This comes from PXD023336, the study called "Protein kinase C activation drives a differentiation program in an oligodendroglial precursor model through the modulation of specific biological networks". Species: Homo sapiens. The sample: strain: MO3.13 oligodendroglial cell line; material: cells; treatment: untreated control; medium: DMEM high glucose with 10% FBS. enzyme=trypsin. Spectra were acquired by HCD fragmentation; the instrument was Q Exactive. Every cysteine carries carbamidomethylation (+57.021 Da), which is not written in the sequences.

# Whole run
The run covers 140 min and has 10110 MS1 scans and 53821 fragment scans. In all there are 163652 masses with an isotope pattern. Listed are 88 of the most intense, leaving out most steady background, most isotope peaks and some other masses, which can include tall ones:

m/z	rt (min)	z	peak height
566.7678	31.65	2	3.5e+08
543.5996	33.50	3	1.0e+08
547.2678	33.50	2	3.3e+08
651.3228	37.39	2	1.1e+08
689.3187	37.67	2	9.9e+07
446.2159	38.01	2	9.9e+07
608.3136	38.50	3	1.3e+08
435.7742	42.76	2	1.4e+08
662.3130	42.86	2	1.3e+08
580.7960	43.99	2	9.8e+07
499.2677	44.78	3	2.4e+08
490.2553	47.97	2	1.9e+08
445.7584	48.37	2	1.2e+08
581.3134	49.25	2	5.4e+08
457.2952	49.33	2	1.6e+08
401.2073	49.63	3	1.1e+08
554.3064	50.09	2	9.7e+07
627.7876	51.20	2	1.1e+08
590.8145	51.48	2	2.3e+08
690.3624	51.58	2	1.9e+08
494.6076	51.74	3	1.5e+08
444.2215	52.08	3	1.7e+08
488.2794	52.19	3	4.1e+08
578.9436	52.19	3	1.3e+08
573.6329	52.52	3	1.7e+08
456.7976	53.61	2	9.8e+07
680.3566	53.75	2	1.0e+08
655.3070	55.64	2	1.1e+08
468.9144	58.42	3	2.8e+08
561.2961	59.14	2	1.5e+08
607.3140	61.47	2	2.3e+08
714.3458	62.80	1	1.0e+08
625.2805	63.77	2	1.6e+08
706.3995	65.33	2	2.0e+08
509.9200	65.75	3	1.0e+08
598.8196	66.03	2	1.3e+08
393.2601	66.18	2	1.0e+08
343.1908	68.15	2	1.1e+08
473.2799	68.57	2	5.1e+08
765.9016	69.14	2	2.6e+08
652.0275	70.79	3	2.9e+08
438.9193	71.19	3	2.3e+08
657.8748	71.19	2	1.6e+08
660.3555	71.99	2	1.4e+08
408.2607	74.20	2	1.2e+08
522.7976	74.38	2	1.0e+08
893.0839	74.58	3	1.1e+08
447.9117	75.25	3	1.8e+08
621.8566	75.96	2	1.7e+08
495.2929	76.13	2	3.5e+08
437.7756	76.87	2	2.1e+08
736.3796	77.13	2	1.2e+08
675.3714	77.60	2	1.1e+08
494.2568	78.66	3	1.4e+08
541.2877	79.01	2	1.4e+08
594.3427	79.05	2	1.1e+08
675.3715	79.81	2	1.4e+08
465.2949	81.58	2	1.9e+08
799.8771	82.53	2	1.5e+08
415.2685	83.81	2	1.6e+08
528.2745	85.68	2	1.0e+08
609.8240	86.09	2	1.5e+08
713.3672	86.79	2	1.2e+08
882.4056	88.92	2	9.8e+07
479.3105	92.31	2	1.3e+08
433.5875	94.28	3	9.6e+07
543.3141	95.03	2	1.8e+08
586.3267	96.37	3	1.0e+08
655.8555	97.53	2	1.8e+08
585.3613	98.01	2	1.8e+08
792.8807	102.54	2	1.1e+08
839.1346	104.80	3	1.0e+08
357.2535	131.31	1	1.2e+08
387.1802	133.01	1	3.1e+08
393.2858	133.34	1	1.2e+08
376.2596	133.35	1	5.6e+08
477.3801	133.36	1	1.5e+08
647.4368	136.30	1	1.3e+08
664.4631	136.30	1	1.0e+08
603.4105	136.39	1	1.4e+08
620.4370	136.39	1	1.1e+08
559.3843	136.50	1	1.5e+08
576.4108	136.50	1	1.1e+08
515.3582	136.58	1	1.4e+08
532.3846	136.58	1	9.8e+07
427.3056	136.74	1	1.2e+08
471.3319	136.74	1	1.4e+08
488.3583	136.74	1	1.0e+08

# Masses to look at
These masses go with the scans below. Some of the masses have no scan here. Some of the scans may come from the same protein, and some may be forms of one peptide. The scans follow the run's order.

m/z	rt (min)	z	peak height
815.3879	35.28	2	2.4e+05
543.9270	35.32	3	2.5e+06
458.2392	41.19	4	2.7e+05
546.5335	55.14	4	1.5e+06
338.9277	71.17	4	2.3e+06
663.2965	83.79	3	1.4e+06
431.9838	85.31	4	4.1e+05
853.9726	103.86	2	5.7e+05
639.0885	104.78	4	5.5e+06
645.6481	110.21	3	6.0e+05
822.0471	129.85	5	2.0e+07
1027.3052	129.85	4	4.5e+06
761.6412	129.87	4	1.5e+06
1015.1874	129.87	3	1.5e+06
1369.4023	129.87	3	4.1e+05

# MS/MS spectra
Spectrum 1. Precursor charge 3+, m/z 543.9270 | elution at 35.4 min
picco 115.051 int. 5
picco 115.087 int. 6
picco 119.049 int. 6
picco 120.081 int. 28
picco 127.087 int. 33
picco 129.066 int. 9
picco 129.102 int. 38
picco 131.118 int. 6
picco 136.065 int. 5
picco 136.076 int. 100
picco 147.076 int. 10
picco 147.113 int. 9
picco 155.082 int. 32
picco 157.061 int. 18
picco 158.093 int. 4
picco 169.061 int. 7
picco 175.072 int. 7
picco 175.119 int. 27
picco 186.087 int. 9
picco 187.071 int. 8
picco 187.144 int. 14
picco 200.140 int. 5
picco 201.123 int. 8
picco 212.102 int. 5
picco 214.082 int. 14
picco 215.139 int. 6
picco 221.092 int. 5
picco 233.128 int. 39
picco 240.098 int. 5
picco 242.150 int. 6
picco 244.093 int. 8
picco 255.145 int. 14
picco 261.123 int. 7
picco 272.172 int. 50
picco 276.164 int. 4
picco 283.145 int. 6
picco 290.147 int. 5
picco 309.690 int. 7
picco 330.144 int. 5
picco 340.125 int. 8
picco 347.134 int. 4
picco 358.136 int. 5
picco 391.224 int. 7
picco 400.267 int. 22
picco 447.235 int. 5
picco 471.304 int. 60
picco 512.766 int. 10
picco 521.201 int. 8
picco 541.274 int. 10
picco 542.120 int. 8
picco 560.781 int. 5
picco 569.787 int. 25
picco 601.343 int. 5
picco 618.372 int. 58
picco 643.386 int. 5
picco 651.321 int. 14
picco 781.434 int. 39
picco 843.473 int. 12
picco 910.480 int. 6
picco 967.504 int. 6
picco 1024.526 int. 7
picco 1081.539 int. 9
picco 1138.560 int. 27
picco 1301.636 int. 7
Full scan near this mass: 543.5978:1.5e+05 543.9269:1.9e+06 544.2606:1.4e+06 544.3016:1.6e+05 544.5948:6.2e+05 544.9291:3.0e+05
Candidates:
  SSGPYGGGGQ[+0.9840]YFAKPR | confident
Source protein: Heterogeneous nuclear ribonucleoprotein A1 (HNRNPA1, P09651)
Ion assignments:
picco 115.051 int. 5 = GG internal
picco 115.087 int. 6 = unassigned
picco 119.049 int. 6 = unassigned
picco 120.081 int. 28 = imm. F
picco 127.087 int. 33 = GP-CO internal
picco 129.066 int. 9 = unassigned
picco 129.102 int. 38 = unassigned
picco 131.118 int. 6 = unassigned
picco 136.065 int. 5 = unassigned
picco 136.076 int. 100 = imm. Y
picco 147.076 int. 10 = a2
picco 147.113 int. 9 = unassigned
picco 155.082 int. 32 = GP internal
picco 157.061 int. 18 = b2-H2O
picco 158.093 int. 4 = y1-NH3
picco 169.061 int. 7 = unassigned
picco 175.072 int. 7 = b2
picco 175.119 int. 27 = y1
picco 186.087 int. 9 = unassigned
picco 187.071 int. 8 = GQ[+0.9840] internal
picco 187.144 int. 14 = unassigned
picco 200.140 int. 5 = AK internal
picco 201.123 int. 8 = unassigned
picco 212.102 int. 5 = unassigned
picco 214.082 int. 14 = b3-H2O
picco 215.139 int. 6 = unassigned
picco 221.092 int. 5 = YG internal
picco 233.128 int. 39 = PY-CO internal
picco 240.098 int. 5 = unassigned
picco 242.150 int. 6 = unassigned
picco 244.093 int. 8 = GGQ[+0.9840] internal
picco 255.145 int. 14 = y2-NH3
picco 261.123 int. 7 = PY internal
picco 272.172 int. 50 = y2
picco 276.164 int. 4 = unassigned
picco 283.145 int. 6 = unassigned
picco 290.147 int. 5 = unassigned
picco 309.690 int. 7 = y5^2
picco 330.144 int. 5 = unassigned
picco 340.125 int. 8 = unassigned
picco 347.134 int. 4 = unassigned
picco 358.136 int. 5 = unassigned
picco 391.224 int. 7 = y6^2
picco 400.267 int. 22 = y3
picco 447.235 int. 5 = y7-NH3^2
picco 471.304 int. 60 = y4
picco 512.766 int. 10 = y9^2
picco 521.201 int. 8 = unassigned
picco 541.274 int. 10 = y10^2
picco 542.120 int. 8 = unassigned
picco 560.781 int. 5 = unassigned
picco 569.787 int. 25 = y11^2
picco 601.343 int. 5 = y5-NH3
picco 618.372 int. 58 = y5
picco 643.386 int. 5 = unassigned
picco 651.321 int. 14 = y12^2
picco 781.434 int. 39 = y6
picco 843.473 int. 12 = unassigned
picco 910.480 int. 6 = y7
picco 967.504 int. 6 = y8
picco 1024.526 int. 7 = y9
picco 1081.539 int. 9 = y10
picco 1138.560 int. 27 = y11
picco 1301.636 int. 7 = y12

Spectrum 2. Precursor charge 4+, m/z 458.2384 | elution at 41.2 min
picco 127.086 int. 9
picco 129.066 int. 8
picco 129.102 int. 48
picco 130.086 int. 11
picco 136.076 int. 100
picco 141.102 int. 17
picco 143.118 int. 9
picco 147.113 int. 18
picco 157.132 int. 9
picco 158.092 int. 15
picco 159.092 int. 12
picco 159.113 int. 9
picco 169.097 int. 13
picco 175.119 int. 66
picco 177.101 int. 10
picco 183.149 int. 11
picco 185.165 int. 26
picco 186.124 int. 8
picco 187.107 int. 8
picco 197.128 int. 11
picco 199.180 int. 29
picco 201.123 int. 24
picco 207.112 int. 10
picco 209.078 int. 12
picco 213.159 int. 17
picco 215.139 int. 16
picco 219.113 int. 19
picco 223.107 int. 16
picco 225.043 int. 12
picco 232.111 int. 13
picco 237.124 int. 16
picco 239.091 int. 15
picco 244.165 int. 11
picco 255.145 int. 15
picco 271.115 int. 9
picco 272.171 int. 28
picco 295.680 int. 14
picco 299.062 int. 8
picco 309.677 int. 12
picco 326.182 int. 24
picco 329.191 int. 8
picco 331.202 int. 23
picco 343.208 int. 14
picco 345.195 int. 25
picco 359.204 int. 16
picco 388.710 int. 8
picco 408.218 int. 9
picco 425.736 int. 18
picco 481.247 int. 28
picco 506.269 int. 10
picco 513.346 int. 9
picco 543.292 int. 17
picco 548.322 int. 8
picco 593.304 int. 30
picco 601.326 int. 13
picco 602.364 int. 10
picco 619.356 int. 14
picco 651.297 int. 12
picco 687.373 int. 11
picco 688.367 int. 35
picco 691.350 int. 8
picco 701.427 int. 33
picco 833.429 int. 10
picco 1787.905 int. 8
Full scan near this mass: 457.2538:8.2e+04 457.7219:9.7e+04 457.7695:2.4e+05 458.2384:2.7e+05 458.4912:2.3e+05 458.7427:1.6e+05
Candidates:
  HRGPGLASGQLYSYPAR | probable
Source protein: Zinc finger protein ubi-d4 (DPF2, Q92785)
Ion assignments:
picco 127.086 int. 9 = unassigned
picco 129.066 int. 8 = unassigned
picco 129.102 int. 48 = unassigned
picco 130.086 int. 11 = unassigned
picco 136.076 int. 100 = imm. Y
picco 141.102 int. 17 = unassigned
picco 143.118 int. 9 = unassigned
picco 147.113 int. 18 = unassigned
picco 157.132 int. 9 = unassigned
picco 158.092 int. 15 = y1-NH3
picco 159.092 int. 12 = unassigned
picco 159.113 int. 9 = unassigned
picco 169.097 int. 13 = unassigned
picco 175.119 int. 66 = y1
picco 177.101 int. 10 = unassigned
picco 183.149 int. 11 = unassigned
picco 185.165 int. 26 = unassigned
picco 186.124 int. 8 = unassigned
picco 187.107 int. 8 = unassigned
picco 197.128 int. 11 = unassigned
picco 199.180 int. 29 = unassigned
picco 201.123 int. 24 = unassigned
picco 207.112 int. 10 = unassigned
picco 209.078 int. 12 = unassigned
picco 213.159 int. 17 = unassigned
picco 215.139 int. 16 = unassigned
picco 219.113 int. 19 = unassigned
picco 223.107 int. 16 = unassigned
picco 225.043 int. 12 = unassigned
picco 232.111 int. 13 = unassigned
picco 237.124 int. 16 = unassigned
picco 239.091 int. 15 = unassigned
picco 244.165 int. 11 = unassigned
picco 255.145 int. 15 = unassigned
picco 271.115 int. 9 = unassigned
picco 272.171 int. 28 = unassigned
picco 295.680 int. 14 = unassigned
picco 299.062 int. 8 = unassigned
picco 309.677 int. 12 = b6^2
picco 326.182 int. 24 = y3-NH3
picco 329.191 int. 8 = unassigned
picco 331.202 int. 23 = unassigned
picco 343.208 int. 14 = y3
picco 345.195 int. 25 = b7^2
picco 359.204 int. 16 = unassigned
picco 388.710 int. 8 = b8^2
picco 408.218 int. 9 = b9-H2O^2
picco 425.736 int. 18 = unassigned
picco 481.247 int. 28 = b10^2
picco 506.269 int. 10 = y4
picco 513.346 int. 9 = unassigned
picco 543.292 int. 17 = unassigned
picco 548.322 int. 8 = unassigned
picco 593.304 int. 30 = y5
picco 601.326 int. 13 = b6-NH3
picco 602.364 int. 10 = unassigned
picco 619.356 int. 14 = unassigned
picco 651.297 int. 12 = unassigned
picco 687.373 int. 11 = unassigned
picco 688.367 int. 35 = unassigned
picco 691.350 int. 8 = unassigned
picco 701.427 int. 33 = unassigned
picco 833.429 int. 10 = b9
picco 1787.905 int. 8 = unassigned

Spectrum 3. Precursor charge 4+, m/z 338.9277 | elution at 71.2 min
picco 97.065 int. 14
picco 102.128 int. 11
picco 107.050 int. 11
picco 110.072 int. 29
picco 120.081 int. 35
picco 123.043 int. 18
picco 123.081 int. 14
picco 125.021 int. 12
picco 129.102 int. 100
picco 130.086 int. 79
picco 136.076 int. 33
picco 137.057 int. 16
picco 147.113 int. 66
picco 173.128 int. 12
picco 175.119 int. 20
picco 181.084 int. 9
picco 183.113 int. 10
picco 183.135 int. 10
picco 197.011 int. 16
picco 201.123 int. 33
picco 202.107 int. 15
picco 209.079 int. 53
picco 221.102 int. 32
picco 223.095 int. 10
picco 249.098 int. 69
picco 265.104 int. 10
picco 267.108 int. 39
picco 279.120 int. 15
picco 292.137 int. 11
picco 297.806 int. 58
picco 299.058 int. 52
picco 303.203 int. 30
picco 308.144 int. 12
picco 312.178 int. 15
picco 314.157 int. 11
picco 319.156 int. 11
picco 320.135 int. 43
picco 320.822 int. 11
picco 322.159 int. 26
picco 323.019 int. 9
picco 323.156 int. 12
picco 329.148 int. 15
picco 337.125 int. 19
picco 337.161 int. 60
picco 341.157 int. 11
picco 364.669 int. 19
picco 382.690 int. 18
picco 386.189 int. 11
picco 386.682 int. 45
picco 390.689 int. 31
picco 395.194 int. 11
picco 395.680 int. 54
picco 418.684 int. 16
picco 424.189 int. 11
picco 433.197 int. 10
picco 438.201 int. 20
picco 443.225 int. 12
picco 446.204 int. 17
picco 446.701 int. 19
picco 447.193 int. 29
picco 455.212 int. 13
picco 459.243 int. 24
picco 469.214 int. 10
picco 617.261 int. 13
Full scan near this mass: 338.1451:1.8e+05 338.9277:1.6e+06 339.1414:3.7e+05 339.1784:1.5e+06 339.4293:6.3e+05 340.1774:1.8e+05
Candidates: no confident match

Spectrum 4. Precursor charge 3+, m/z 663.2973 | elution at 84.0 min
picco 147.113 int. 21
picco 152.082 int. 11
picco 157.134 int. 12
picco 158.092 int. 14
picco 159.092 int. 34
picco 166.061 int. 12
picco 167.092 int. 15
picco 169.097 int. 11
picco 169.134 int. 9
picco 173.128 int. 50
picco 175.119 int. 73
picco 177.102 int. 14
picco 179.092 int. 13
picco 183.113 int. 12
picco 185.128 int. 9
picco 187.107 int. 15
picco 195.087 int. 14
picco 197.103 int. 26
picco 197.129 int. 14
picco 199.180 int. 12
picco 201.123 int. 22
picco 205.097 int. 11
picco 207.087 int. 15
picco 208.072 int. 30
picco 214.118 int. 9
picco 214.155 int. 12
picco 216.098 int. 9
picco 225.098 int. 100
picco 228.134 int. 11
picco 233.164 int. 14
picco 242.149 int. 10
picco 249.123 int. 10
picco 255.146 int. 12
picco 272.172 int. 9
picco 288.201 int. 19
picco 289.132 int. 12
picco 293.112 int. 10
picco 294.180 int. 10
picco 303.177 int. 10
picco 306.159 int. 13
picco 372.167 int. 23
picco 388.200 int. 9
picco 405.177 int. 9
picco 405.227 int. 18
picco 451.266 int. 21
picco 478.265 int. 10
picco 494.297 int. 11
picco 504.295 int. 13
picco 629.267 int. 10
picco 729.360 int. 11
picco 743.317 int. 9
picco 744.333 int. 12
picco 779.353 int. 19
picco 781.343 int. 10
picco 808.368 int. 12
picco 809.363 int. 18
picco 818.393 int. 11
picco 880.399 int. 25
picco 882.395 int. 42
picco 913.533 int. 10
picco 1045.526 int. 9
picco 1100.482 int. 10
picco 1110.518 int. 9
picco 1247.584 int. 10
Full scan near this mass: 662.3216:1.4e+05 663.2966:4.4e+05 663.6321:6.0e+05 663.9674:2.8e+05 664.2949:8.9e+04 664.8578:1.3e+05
Candidates: unidentified

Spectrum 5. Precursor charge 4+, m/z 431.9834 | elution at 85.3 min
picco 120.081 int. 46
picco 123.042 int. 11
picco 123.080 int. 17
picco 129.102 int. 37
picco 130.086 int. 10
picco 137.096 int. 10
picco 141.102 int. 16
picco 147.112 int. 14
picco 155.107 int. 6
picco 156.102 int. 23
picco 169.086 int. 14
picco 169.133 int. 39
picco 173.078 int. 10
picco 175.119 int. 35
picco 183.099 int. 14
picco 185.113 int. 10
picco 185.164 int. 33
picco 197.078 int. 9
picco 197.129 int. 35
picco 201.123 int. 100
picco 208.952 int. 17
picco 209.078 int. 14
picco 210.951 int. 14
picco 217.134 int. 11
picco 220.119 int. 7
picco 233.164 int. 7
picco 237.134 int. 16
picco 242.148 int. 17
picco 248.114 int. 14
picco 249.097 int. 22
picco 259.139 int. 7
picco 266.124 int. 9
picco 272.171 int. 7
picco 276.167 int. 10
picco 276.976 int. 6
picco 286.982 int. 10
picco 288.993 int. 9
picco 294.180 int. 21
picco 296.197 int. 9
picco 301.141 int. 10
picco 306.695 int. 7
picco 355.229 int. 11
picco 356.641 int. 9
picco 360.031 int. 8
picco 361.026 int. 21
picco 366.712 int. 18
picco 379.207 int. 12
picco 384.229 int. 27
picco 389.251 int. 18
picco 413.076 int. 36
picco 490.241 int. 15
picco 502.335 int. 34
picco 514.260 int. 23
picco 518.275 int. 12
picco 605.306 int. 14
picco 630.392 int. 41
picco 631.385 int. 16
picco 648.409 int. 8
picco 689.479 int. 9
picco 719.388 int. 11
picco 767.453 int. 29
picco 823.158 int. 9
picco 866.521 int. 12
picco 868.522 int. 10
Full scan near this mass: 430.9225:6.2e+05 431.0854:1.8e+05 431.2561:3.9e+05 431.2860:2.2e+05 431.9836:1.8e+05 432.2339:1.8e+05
Candidates:
  QHLEPFVGVLSSHFK | probable
Source protein: Ubiquitin carboxyl-terminal hydrolase 47 (USP47, Q96K76)
Ion assignments:
picco 120.081 int. 46 = imm. F
picco 123.042 int. 11 = unassigned
picco 123.080 int. 17 = unassigned
picco 129.102 int. 37 = y1-H2O
picco 130.086 int. 10 = y1-NH3
picco 137.096 int. 10 = unassigned
picco 141.102 int. 16 = unassigned
picco 147.112 int. 14 = y1
picco 155.107 int. 6 = unassigned
picco 156.102 int. 23 = unassigned
picco 169.086 int. 14 = unassigned
picco 169.133 int. 39 = unassigned
picco 173.078 int. 10 = unassigned
picco 175.119 int. 35 = unassigned
picco 183.099 int. 14 = unassigned
picco 185.113 int. 10 = unassigned
picco 185.164 int. 33 = unassigned
picco 197.078 int. 9 = unassigned
picco 197.129 int. 35 = unassigned
picco 201.123 int. 100 = unassigned
picco 208.952 int. 17 = unassigned
picco 209.078 int. 14 = unassigned
picco 210.951 int. 14 = unassigned
picco 217.134 int. 11 = unassigned
picco 220.119 int. 7 = unassigned
picco 233.164 int. 7 = unassigned
picco 237.134 int. 16 = unassigned
picco 242.148 int. 17 = unassigned
picco 248.114 int. 14 = b2-H2O
picco 249.097 int. 22 = b2-NH3
picco 259.139 int. 7 = unassigned
picco 266.124 int. 9 = b2
picco 272.171 int. 7 = unassigned
picco 276.167 int. 10 = unassigned
picco 276.976 int. 6 = unassigned
picco 286.982 int. 10 = unassigned
picco 288.993 int. 9 = unassigned
picco 294.180 int. 21 = y2
picco 296.197 int. 9 = unassigned
picco 301.141 int. 10 = unassigned
picco 306.695 int. 7 = unassigned
picco 355.229 int. 11 = unassigned
picco 356.641 int. 9 = unassigned
picco 360.031 int. 8 = unassigned
picco 361.026 int. 21 = unassigned
picco 366.712 int. 18 = unassigned
picco 379.207 int. 12 = b3
picco 384.229 int. 27 = unassigned
picco 389.251 int. 18 = unassigned
picco 413.076 int. 36 = unassigned
picco 490.241 int. 15 = b4-H2O
picco 502.335 int. 34 = unassigned
picco 514.260 int. 23 = unassigned
picco 518.275 int. 12 = y4
picco 605.306 int. 14 = b5
picco 630.392 int. 41 = unassigned
picco 631.385 int. 16 = unassigned
picco 648.409 int. 8 = unassigned
picco 689.479 int. 9 = unassigned
picco 719.388 int. 11 = unassigned
picco 767.453 int. 29 = unassigned
picco 823.158 int. 9 = unassigned
picco 866.521 int. 12 = unassigned
picco 868.522 int. 10 = unassigned
Looks chimeric with: DIPVVHQLLTR (3+, m/z 430.92): y1 175.119, y2 276.167, y3 389.251, y4 502.335, y5 630.392, y6 767.453, y7 866.521

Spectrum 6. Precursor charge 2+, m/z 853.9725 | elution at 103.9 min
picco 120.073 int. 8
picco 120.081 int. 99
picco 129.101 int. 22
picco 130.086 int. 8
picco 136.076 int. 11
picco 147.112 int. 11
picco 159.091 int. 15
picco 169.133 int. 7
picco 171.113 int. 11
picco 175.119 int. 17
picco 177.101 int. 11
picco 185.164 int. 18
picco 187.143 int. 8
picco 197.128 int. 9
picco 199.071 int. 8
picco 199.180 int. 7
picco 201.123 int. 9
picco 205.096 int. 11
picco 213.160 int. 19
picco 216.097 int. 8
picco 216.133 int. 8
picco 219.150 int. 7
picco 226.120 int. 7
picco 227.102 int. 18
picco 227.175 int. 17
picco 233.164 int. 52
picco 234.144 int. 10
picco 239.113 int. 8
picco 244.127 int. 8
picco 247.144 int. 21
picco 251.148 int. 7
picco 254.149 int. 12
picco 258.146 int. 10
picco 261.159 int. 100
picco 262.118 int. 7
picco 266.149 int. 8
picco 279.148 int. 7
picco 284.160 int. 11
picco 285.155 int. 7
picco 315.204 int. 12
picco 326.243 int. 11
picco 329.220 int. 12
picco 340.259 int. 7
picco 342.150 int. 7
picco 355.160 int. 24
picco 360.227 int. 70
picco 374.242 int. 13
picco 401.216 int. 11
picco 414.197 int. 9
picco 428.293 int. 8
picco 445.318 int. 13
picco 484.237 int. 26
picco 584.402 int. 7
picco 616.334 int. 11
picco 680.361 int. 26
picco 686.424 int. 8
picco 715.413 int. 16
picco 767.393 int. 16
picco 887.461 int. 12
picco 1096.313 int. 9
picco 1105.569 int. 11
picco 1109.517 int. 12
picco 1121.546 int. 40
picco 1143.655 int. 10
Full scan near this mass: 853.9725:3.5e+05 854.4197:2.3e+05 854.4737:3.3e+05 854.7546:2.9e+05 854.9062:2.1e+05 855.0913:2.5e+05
Candidates:
  LFVLLPEQSPVSYSK | confident
Source protein: Ubiquitin carboxyl-terminal hydrolase 47 (USP47, Q96K76)
Ion assignments:
picco 120.073 int. 8 = unassigned
picco 120.081 int. 99 = imm. F
picco 129.101 int. 22 = y1-H2O
picco 130.086 int. 8 = y1-NH3
picco 136.076 int. 11 = imm. Y
picco 147.112 int. 11 = y1
picco 159.091 int. 15 = unassigned
picco 169.133 int. 7 = PV-CO internal
picco 171.113 int. 11 = unassigned
picco 175.119 int. 17 = unassigned
picco 177.101 int. 11 = unassigned
picco 185.164 int. 18 = VL-CO internal
picco 187.143 int. 8 = unassigned
picco 197.128 int. 9 = PV internal
picco 199.071 int. 8 = unassigned
picco 199.180 int. 7 = LL-CO internal
picco 201.123 int. 9 = unassigned
picco 205.096 int. 11 = unassigned
picco 213.160 int. 19 = VL internal
picco 216.097 int. 8 = QS internal
picco 216.133 int. 8 = y2-H2O
picco 219.150 int. 7 = FV-CO internal
picco 226.120 int. 7 = unassigned
picco 227.102 int. 18 = PE internal
picco 227.175 int. 17 = LL internal
picco 233.164 int. 52 = a2
picco 234.144 int. 10 = y2
picco 239.113 int. 8 = unassigned
picco 244.127 int. 8 = unassigned
picco 247.144 int. 21 = FV internal
picco 251.148 int. 7 = unassigned
picco 254.149 int. 12 = unassigned
picco 258.146 int. 10 = unassigned
picco 261.159 int. 100 = b2
picco 262.118 int. 7 = unassigned
picco 266.149 int. 8 = SPV-H2O internal
picco 279.148 int. 7 = unassigned
picco 284.160 int. 11 = SPV internal
picco 285.155 int. 7 = unassigned
picco 315.204 int. 12 = unassigned
picco 326.243 int. 11 = VLL internal
picco 329.220 int. 12 = unassigned
picco 340.259 int. 7 = unassigned
picco 342.150 int. 7 = unassigned
picco 355.160 int. 24 = PEQ internal
picco 360.227 int. 70 = b3
picco 374.242 int. 13 = unassigned
picco 401.216 int. 11 = unassigned
picco 414.197 int. 9 = unassigned
picco 428.293 int. 8 = unassigned
picco 445.318 int. 13 = unassigned
picco 484.237 int. 26 = y4
picco 584.402 int. 7 = unassigned
picco 616.334 int. 11 = unassigned
picco 680.361 int. 26 = y6
picco 686.424 int. 8 = unassigned
picco 715.413 int. 16 = unassigned
picco 767.393 int. 16 = y7
picco 887.461 int. 12 = unassigned
picco 1096.313 int. 9 = unassigned
picco 1105.569 int. 11 = unassigned
picco 1109.517 int. 12 = unassigned
picco 1121.546 int. 40 = y10
picco 1143.655 int. 10 = unassigned

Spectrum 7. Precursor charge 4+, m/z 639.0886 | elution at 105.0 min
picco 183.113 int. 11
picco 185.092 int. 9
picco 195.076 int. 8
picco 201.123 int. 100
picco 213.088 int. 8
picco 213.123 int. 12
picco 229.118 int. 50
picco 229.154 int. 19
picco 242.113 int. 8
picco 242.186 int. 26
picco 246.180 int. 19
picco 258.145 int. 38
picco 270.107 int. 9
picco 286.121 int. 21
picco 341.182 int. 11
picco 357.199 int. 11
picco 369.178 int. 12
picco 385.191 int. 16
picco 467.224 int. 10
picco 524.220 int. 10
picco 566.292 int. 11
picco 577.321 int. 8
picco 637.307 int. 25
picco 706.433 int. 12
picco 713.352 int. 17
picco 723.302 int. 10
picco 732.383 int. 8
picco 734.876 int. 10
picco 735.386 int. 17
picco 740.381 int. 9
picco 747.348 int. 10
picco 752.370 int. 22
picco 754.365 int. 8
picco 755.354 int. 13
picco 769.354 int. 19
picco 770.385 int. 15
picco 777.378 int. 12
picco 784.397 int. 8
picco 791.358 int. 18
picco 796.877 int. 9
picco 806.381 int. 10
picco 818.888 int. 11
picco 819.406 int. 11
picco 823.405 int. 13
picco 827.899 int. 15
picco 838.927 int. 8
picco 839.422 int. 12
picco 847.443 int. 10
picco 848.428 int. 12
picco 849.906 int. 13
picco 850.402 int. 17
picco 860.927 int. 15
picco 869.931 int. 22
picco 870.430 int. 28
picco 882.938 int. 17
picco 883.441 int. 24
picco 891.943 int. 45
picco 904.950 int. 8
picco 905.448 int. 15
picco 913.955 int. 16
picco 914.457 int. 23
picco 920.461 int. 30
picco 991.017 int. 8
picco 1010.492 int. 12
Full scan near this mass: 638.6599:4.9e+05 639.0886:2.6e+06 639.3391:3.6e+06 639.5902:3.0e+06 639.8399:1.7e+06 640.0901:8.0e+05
Candidates: no confident match

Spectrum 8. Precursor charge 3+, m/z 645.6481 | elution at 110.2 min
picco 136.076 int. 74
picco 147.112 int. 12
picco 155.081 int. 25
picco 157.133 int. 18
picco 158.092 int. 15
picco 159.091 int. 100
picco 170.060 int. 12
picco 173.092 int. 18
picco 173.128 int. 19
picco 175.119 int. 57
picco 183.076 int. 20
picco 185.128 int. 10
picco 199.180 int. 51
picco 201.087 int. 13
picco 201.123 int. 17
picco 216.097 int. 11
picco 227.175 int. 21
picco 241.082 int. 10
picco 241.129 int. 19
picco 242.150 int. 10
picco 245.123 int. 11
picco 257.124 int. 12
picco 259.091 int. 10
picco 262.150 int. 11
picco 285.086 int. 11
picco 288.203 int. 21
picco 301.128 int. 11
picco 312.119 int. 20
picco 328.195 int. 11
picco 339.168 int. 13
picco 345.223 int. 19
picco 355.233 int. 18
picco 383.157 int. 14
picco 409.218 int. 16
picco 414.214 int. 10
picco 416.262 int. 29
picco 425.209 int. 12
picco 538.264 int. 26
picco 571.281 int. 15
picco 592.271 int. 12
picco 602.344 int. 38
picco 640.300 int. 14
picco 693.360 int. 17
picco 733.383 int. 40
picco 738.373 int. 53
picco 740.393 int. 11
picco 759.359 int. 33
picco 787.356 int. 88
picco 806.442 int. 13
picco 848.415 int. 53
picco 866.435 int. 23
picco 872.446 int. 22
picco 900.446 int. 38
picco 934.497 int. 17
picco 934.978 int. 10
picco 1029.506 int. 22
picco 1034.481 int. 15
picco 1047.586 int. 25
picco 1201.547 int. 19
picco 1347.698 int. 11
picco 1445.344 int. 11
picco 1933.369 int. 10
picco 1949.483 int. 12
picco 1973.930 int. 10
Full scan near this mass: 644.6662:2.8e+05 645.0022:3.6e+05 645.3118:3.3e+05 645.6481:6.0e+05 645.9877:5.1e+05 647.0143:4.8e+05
Candidates:
  AECVQSLLELGMDSNLR | probable
Source protein: Ankyrin repeat domain-containing protein 55 (ANKRD55, Q3KP44)
Ion assignments:
picco 136.076 int. 74 = unassigned
picco 147.112 int. 12 = unassigned
picco 155.081 int. 25 = unassigned
picco 157.133 int. 18 = unassigned
picco 158.092 int. 15 = y1-NH3
picco 159.091 int. 100 = unassigned
picco 170.060 int. 12 = unassigned
picco 173.092 int. 18 = a2
picco 173.128 int. 19 = unassigned
picco 175.119 int. 57 = y1
picco 183.076 int. 20 = b2-H2O
picco 185.128 int. 10 = unassigned
picco 199.180 int. 51 = unassigned
picco 201.087 int. 13 = b2
picco 201.123 int. 17 = unassigned
picco 216.097 int. 11 = unassigned
picco 227.175 int. 21 = unassigned
picco 241.082 int. 10 = unassigned
picco 241.129 int. 19 = unassigned
picco 242.150 int. 10 = unassigned
picco 245.123 int. 11 = unassigned
picco 257.124 int. 12 = unassigned
picco 259.091 int. 10 = unassigned
picco 262.150 int. 11 = unassigned
picco 285.086 int. 11 = unassigned
picco 288.203 int. 21 = y2
picco 301.128 int. 11 = unassigned
picco 312.119 int. 20 = unassigned
picco 328.195 int. 11 = unassigned
picco 339.168 int. 13 = unassigned
picco 345.223 int. 19 = unassigned
picco 355.233 int. 18 = unassigned
picco 383.157 int. 14 = unassigned
picco 409.218 int. 16 = unassigned
picco 414.214 int. 10 = unassigned
picco 416.262 int. 29 = unassigned
picco 425.209 int. 12 = unassigned
picco 538.264 int. 26 = unassigned
picco 571.281 int. 15 = unassigned
picco 592.271 int. 12 = unassigned
picco 602.344 int. 38 = unassigned
picco 640.300 int. 14 = unassigned
picco 693.360 int. 17 = unassigned
picco 733.383 int. 40 = unassigned
picco 738.373 int. 53 = y13^2
picco 740.393 int. 11 = unassigned
picco 759.359 int. 33 = unassigned
picco 787.356 int. 88 = unassigned
picco 806.442 int. 13 = unassigned
picco 848.415 int. 53 = unassigned
picco 866.435 int. 23 = unassigned
picco 872.446 int. 22 = unassigned
picco 900.446 int. 38 = unassigned
picco 934.497 int. 17 = unassigned
picco 934.978 int. 10 = unassigned
picco 1029.506 int. 22 = unassigned
picco 1034.481 int. 15 = y9
picco 1047.586 int. 25 = unassigned
picco 1201.547 int. 19 = unassigned
picco 1347.698 int. 11 = y12
picco 1445.344 int. 11 = unassigned
picco 1933.369 int. 10 = unassigned
picco 1949.483 int. 12 = unassigned
picco 1973.930 int. 10 = unassigned
Looks chimeric with: EAEAAIYHLQLFEELR (3+, m/z 644.67): y5 693.360, y6 806.442, y7 934.497, y8 1047.586

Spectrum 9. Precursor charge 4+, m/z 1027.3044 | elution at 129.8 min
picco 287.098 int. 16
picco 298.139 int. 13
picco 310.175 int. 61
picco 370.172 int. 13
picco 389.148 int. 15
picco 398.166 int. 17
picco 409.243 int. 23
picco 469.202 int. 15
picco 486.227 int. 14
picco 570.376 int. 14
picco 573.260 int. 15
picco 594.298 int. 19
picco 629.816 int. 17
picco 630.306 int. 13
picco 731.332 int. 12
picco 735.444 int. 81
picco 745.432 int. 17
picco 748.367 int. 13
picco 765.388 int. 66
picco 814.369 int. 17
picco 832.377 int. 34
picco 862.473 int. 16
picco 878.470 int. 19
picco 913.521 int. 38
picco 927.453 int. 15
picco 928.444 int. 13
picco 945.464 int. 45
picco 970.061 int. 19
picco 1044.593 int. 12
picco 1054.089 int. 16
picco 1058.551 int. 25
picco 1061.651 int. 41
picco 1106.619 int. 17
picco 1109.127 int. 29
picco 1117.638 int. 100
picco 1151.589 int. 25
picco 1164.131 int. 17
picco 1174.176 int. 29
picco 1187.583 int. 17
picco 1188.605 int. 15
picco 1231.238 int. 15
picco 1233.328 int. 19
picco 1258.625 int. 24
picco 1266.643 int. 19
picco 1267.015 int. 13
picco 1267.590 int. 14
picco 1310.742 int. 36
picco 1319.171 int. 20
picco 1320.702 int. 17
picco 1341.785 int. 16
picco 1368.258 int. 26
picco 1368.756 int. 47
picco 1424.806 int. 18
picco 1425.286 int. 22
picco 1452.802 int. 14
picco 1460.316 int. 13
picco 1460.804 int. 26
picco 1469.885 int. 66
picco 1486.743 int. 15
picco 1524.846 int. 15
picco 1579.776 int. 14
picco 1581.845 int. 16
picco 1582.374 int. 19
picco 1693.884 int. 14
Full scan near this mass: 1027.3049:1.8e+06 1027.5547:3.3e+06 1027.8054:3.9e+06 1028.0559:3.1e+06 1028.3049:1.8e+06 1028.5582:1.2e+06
Candidates:
  KDGNASGTTLLEALDCILPPTRPTDKPLRLPLQDVYK | confident
Source protein: Elongation factor 1-alpha 1 (EEF1A1, P68104) (or a close relative)
Ion assignments:
picco 287.098 int. 16 = DGN internal
picco 298.139 int. 13 = unassigned
picco 310.175 int. 61 = y2
picco 370.172 int. 13 = unassigned
picco 389.148 int. 15 = LDC internal
picco 398.166 int. 17 = b4-NH3
picco 409.243 int. 23 = y3
picco 469.202 int. 15 = b5-NH3
picco 486.227 int. 14 = b5
picco 570.376 int. 14 = unassigned
picco 573.260 int. 15 = b6
picco 594.298 int. 19 = b12^2
picco 629.816 int. 17 = b13^2
picco 630.306 int. 13 = unassigned
picco 731.332 int. 12 = b8
picco 735.444 int. 81 = y12^2
picco 745.432 int. 17 = y19^3
picco 748.367 int. 13 = unassigned
picco 765.388 int. 66 = unassigned
picco 814.369 int. 17 = b9-H2O
picco 832.377 int. 34 = b9
picco 862.473 int. 16 = y7
picco 878.470 int. 19 = unassigned
picco 913.521 int. 38 = unassigned
picco 927.453 int. 15 = b10-H2O
picco 928.444 int. 13 = b10-NH3
picco 945.464 int. 45 = b10
picco 970.061 int. 19 = y16^2
picco 1044.593 int. 12 = unassigned
picco 1054.089 int. 16 = unassigned
picco 1058.551 int. 25 = b11
picco 1061.651 int. 41 = unassigned
picco 1106.619 int. 17 = unassigned
picco 1109.127 int. 29 = y19-NH3^2
picco 1117.638 int. 100 = y19^2
picco 1151.589 int. 25 = unassigned
picco 1164.131 int. 17 = unassigned
picco 1174.176 int. 29 = y20^2
picco 1187.583 int. 17 = b12
picco 1188.605 int. 15 = unassigned
picco 1231.238 int. 15 = unassigned
picco 1233.328 int. 19 = b34^3
picco 1258.625 int. 24 = b13
picco 1266.643 int. 19 = unassigned
picco 1267.015 int. 13 = unassigned
picco 1267.590 int. 14 = unassigned
picco 1310.742 int. 36 = y22^2
picco 1319.171 int. 20 = b25^2
picco 1320.702 int. 17 = b36^3
picco 1341.785 int. 16 = y11
picco 1368.258 int. 26 = y23^2
picco 1368.756 int. 47 = y23^2 iso1
picco 1424.806 int. 18 = y24^2
picco 1425.286 int. 22 = unassigned
picco 1452.802 int. 14 = unassigned
picco 1460.316 int. 13 = y25^2
picco 1460.804 int. 26 = unassigned
picco 1469.885 int. 66 = y12
picco 1486.743 int. 15 = b15
picco 1524.846 int. 15 = y26^2
picco 1579.776 int. 14 = unassigned
picco 1581.845 int. 16 = unassigned
picco 1582.374 int. 19 = unassigned
picco 1693.884 int. 14 = unassigned

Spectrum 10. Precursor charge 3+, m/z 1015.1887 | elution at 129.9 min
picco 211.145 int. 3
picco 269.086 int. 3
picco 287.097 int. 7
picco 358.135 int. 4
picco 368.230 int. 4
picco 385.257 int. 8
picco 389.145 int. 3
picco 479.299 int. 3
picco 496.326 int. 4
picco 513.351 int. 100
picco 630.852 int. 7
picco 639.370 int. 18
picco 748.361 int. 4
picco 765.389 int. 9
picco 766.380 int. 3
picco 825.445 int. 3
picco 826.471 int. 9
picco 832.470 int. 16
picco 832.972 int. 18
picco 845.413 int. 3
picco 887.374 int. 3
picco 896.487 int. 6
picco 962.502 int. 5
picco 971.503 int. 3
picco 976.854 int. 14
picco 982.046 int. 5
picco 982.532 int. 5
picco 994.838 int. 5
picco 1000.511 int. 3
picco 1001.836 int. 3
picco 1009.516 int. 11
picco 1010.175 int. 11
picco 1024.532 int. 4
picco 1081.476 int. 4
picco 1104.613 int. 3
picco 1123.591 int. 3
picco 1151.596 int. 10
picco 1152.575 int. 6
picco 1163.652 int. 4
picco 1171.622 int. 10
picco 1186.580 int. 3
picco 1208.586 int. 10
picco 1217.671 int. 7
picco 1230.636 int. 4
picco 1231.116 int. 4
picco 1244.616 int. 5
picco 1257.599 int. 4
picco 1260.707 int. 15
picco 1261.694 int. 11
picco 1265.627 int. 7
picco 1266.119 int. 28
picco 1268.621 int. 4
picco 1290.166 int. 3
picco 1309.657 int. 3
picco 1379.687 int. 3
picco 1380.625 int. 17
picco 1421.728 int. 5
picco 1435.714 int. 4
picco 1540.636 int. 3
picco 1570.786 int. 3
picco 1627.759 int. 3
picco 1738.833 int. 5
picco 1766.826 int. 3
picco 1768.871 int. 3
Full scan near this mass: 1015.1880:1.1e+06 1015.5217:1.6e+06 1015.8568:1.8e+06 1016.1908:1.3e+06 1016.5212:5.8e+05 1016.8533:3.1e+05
Candidates:
  DGNASGTTLLEALDCILPPTRPTDKPLR + a sodium ion in place of a proton (+21.982 Da) (site open) | possible
Source protein: Elongation factor 1-alpha 1 (EEF1A1, P68104) (or a close relative), if the peptide is right
Ion assignments:
picco 211.145 int. 3 = LP internal
picco 269.086 int. 3 = b3-H2O
picco 287.097 int. 7 = b3
picco 358.135 int. 4 = b4
picco 368.230 int. 4 = y3-NH3
picco 385.257 int. 8 = y3
picco 389.145 int. 3 = unassigned
picco 479.299 int. 3 = unassigned
picco 496.326 int. 4 = y4-NH3
picco 513.351 int. 100 = y4
picco 630.852 int. 7 = y11-NH3^2
picco 639.370 int. 18 = y11^2
picco 748.361 int. 4 = unassigned
picco 765.389 int. 9 = unassigned
picco 766.380 int. 3 = unassigned
picco 825.445 int. 3 = unassigned
picco 826.471 int. 9 = y7
picco 832.470 int. 16 = y14^2
picco 832.972 int. 18 = y14^2 iso1
picco 845.413 int. 3 = unassigned
picco 887.374 int. 3 = unassigned
picco 896.487 int. 6 = unassigned
picco 962.502 int. 5 = unassigned
picco 971.503 int. 3 = unassigned
picco 976.854 int. 14 = unassigned
picco 982.046 int. 5 = y17^2
picco 982.532 int. 5 = unassigned
picco 994.838 int. 5 = unassigned
picco 1000.511 int. 3 = unassigned
picco 1001.836 int. 3 = unassigned
picco 1009.516 int. 11 = precursor-NH3^3
picco 1010.175 int. 11 = unassigned
picco 1024.532 int. 4 = unassigned
picco 1081.476 int. 4 = b11
picco 1104.613 int. 3 = unassigned
picco 1123.591 int. 3 = unassigned
picco 1151.596 int. 10 = unassigned
picco 1152.575 int. 6 = unassigned
picco 1163.652 int. 4 = y10-NH3
picco 1171.622 int. 10 = unassigned
picco 1186.580 int. 3 = unassigned
picco 1208.586 int. 10 = b23^2
picco 1217.671 int. 7 = unassigned
picco 1230.636 int. 4 = unassigned
picco 1231.116 int. 4 = unassigned
picco 1244.616 int. 5 = unassigned
picco 1257.599 int. 4 = b24-NH3^2
picco 1260.707 int. 15 = y11-NH3
picco 1261.694 int. 11 = unassigned
picco 1265.627 int. 7 = unassigned
picco 1266.119 int. 28 = b24^2
picco 1268.621 int. 4 = unassigned
picco 1290.166 int. 3 = unassigned
picco 1309.657 int. 3 = unassigned
picco 1379.687 int. 3 = unassigned
picco 1380.625 int. 17 = b14
picco 1421.728 int. 5 = unassigned
picco 1435.714 int. 4 = unassigned
picco 1540.636 int. 3 = b15
picco 1570.786 int. 3 = unassigned
picco 1627.759 int. 3 = unassigned
picco 1738.833 int. 5 = a17
picco 1766.826 int. 3 = b17
picco 1768.871 int. 3 = unassigned

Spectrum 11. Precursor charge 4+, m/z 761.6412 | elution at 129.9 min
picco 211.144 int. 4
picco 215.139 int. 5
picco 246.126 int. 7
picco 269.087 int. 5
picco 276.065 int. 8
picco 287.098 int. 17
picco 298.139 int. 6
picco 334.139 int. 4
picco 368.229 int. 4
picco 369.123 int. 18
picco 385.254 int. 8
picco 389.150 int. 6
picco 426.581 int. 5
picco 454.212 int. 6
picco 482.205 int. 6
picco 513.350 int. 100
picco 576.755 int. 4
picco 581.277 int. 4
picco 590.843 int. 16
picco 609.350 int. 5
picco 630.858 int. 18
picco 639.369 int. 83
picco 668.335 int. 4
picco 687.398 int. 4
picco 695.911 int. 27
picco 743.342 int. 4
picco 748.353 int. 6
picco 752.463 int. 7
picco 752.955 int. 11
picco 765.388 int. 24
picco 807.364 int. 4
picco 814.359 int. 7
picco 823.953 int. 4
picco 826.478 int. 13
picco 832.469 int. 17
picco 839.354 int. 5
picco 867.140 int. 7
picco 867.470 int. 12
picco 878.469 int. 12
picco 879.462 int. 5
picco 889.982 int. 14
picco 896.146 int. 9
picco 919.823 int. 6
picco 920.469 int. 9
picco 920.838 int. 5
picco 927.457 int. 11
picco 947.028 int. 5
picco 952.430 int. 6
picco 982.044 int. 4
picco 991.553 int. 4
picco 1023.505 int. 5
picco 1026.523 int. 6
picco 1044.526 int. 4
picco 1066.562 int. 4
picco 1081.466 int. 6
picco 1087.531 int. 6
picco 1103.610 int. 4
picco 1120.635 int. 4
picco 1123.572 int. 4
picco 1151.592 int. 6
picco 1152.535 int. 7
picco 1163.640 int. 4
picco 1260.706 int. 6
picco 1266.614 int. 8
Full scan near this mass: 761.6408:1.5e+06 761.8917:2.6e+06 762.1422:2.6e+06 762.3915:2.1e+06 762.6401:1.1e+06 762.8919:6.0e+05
Candidates: not identified

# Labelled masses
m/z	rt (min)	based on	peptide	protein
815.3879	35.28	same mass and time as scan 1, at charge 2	SSGPYGGGGQ[+0.9840]YFAKPR	HNRNPA1
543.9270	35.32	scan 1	SSGPYGGGGQ[+0.9840]YFAKPR	HNRNPA1
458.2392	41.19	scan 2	HRGPGLASGQLYSYPAR	DPF2
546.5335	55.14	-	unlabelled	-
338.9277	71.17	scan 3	unlabelled	-
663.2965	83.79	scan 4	unlabelled	-
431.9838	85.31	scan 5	QHLEPFVGVLSSHFK	USP47
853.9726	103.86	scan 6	LFVLLPEQSPVSYSK	USP47
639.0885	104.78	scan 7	unlabelled	-
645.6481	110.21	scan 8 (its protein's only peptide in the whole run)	AECVQSLLELGMDSNLR	ANKRD55 (rests on one peptide)
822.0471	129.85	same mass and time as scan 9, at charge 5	KDGNASGTTLLEALDCILPPTRPTDKPLRLPLQDVYK	EEF1A1 (or a close relative)
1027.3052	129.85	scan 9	KDGNASGTTLLEALDCILPPTRPTDKPLRLPLQDVYK	EEF1A1 (or a close relative)
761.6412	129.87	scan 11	unlabelled	-
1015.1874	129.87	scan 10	DGNASGTTLLEALDCILPPTRPTDKPLR + a sodium ion in place of a proton (+21.982 Da) (site open) (only a guess)	EEF1A1 (or a close relative), if the peptide is right
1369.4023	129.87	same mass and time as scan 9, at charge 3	KDGNASGTTLLEALDCILPPTRPTDKPLRLPLQDVYK	EEF1A1 (or a close relative)

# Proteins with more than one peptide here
- Scans 5 and 6: 2 peptides of Ubiquitin carboxyl-terminal hydrolase 47 (USP47, Q96K76). These scans cover residues 824-838 and 1067-1081 of its 1375 residues.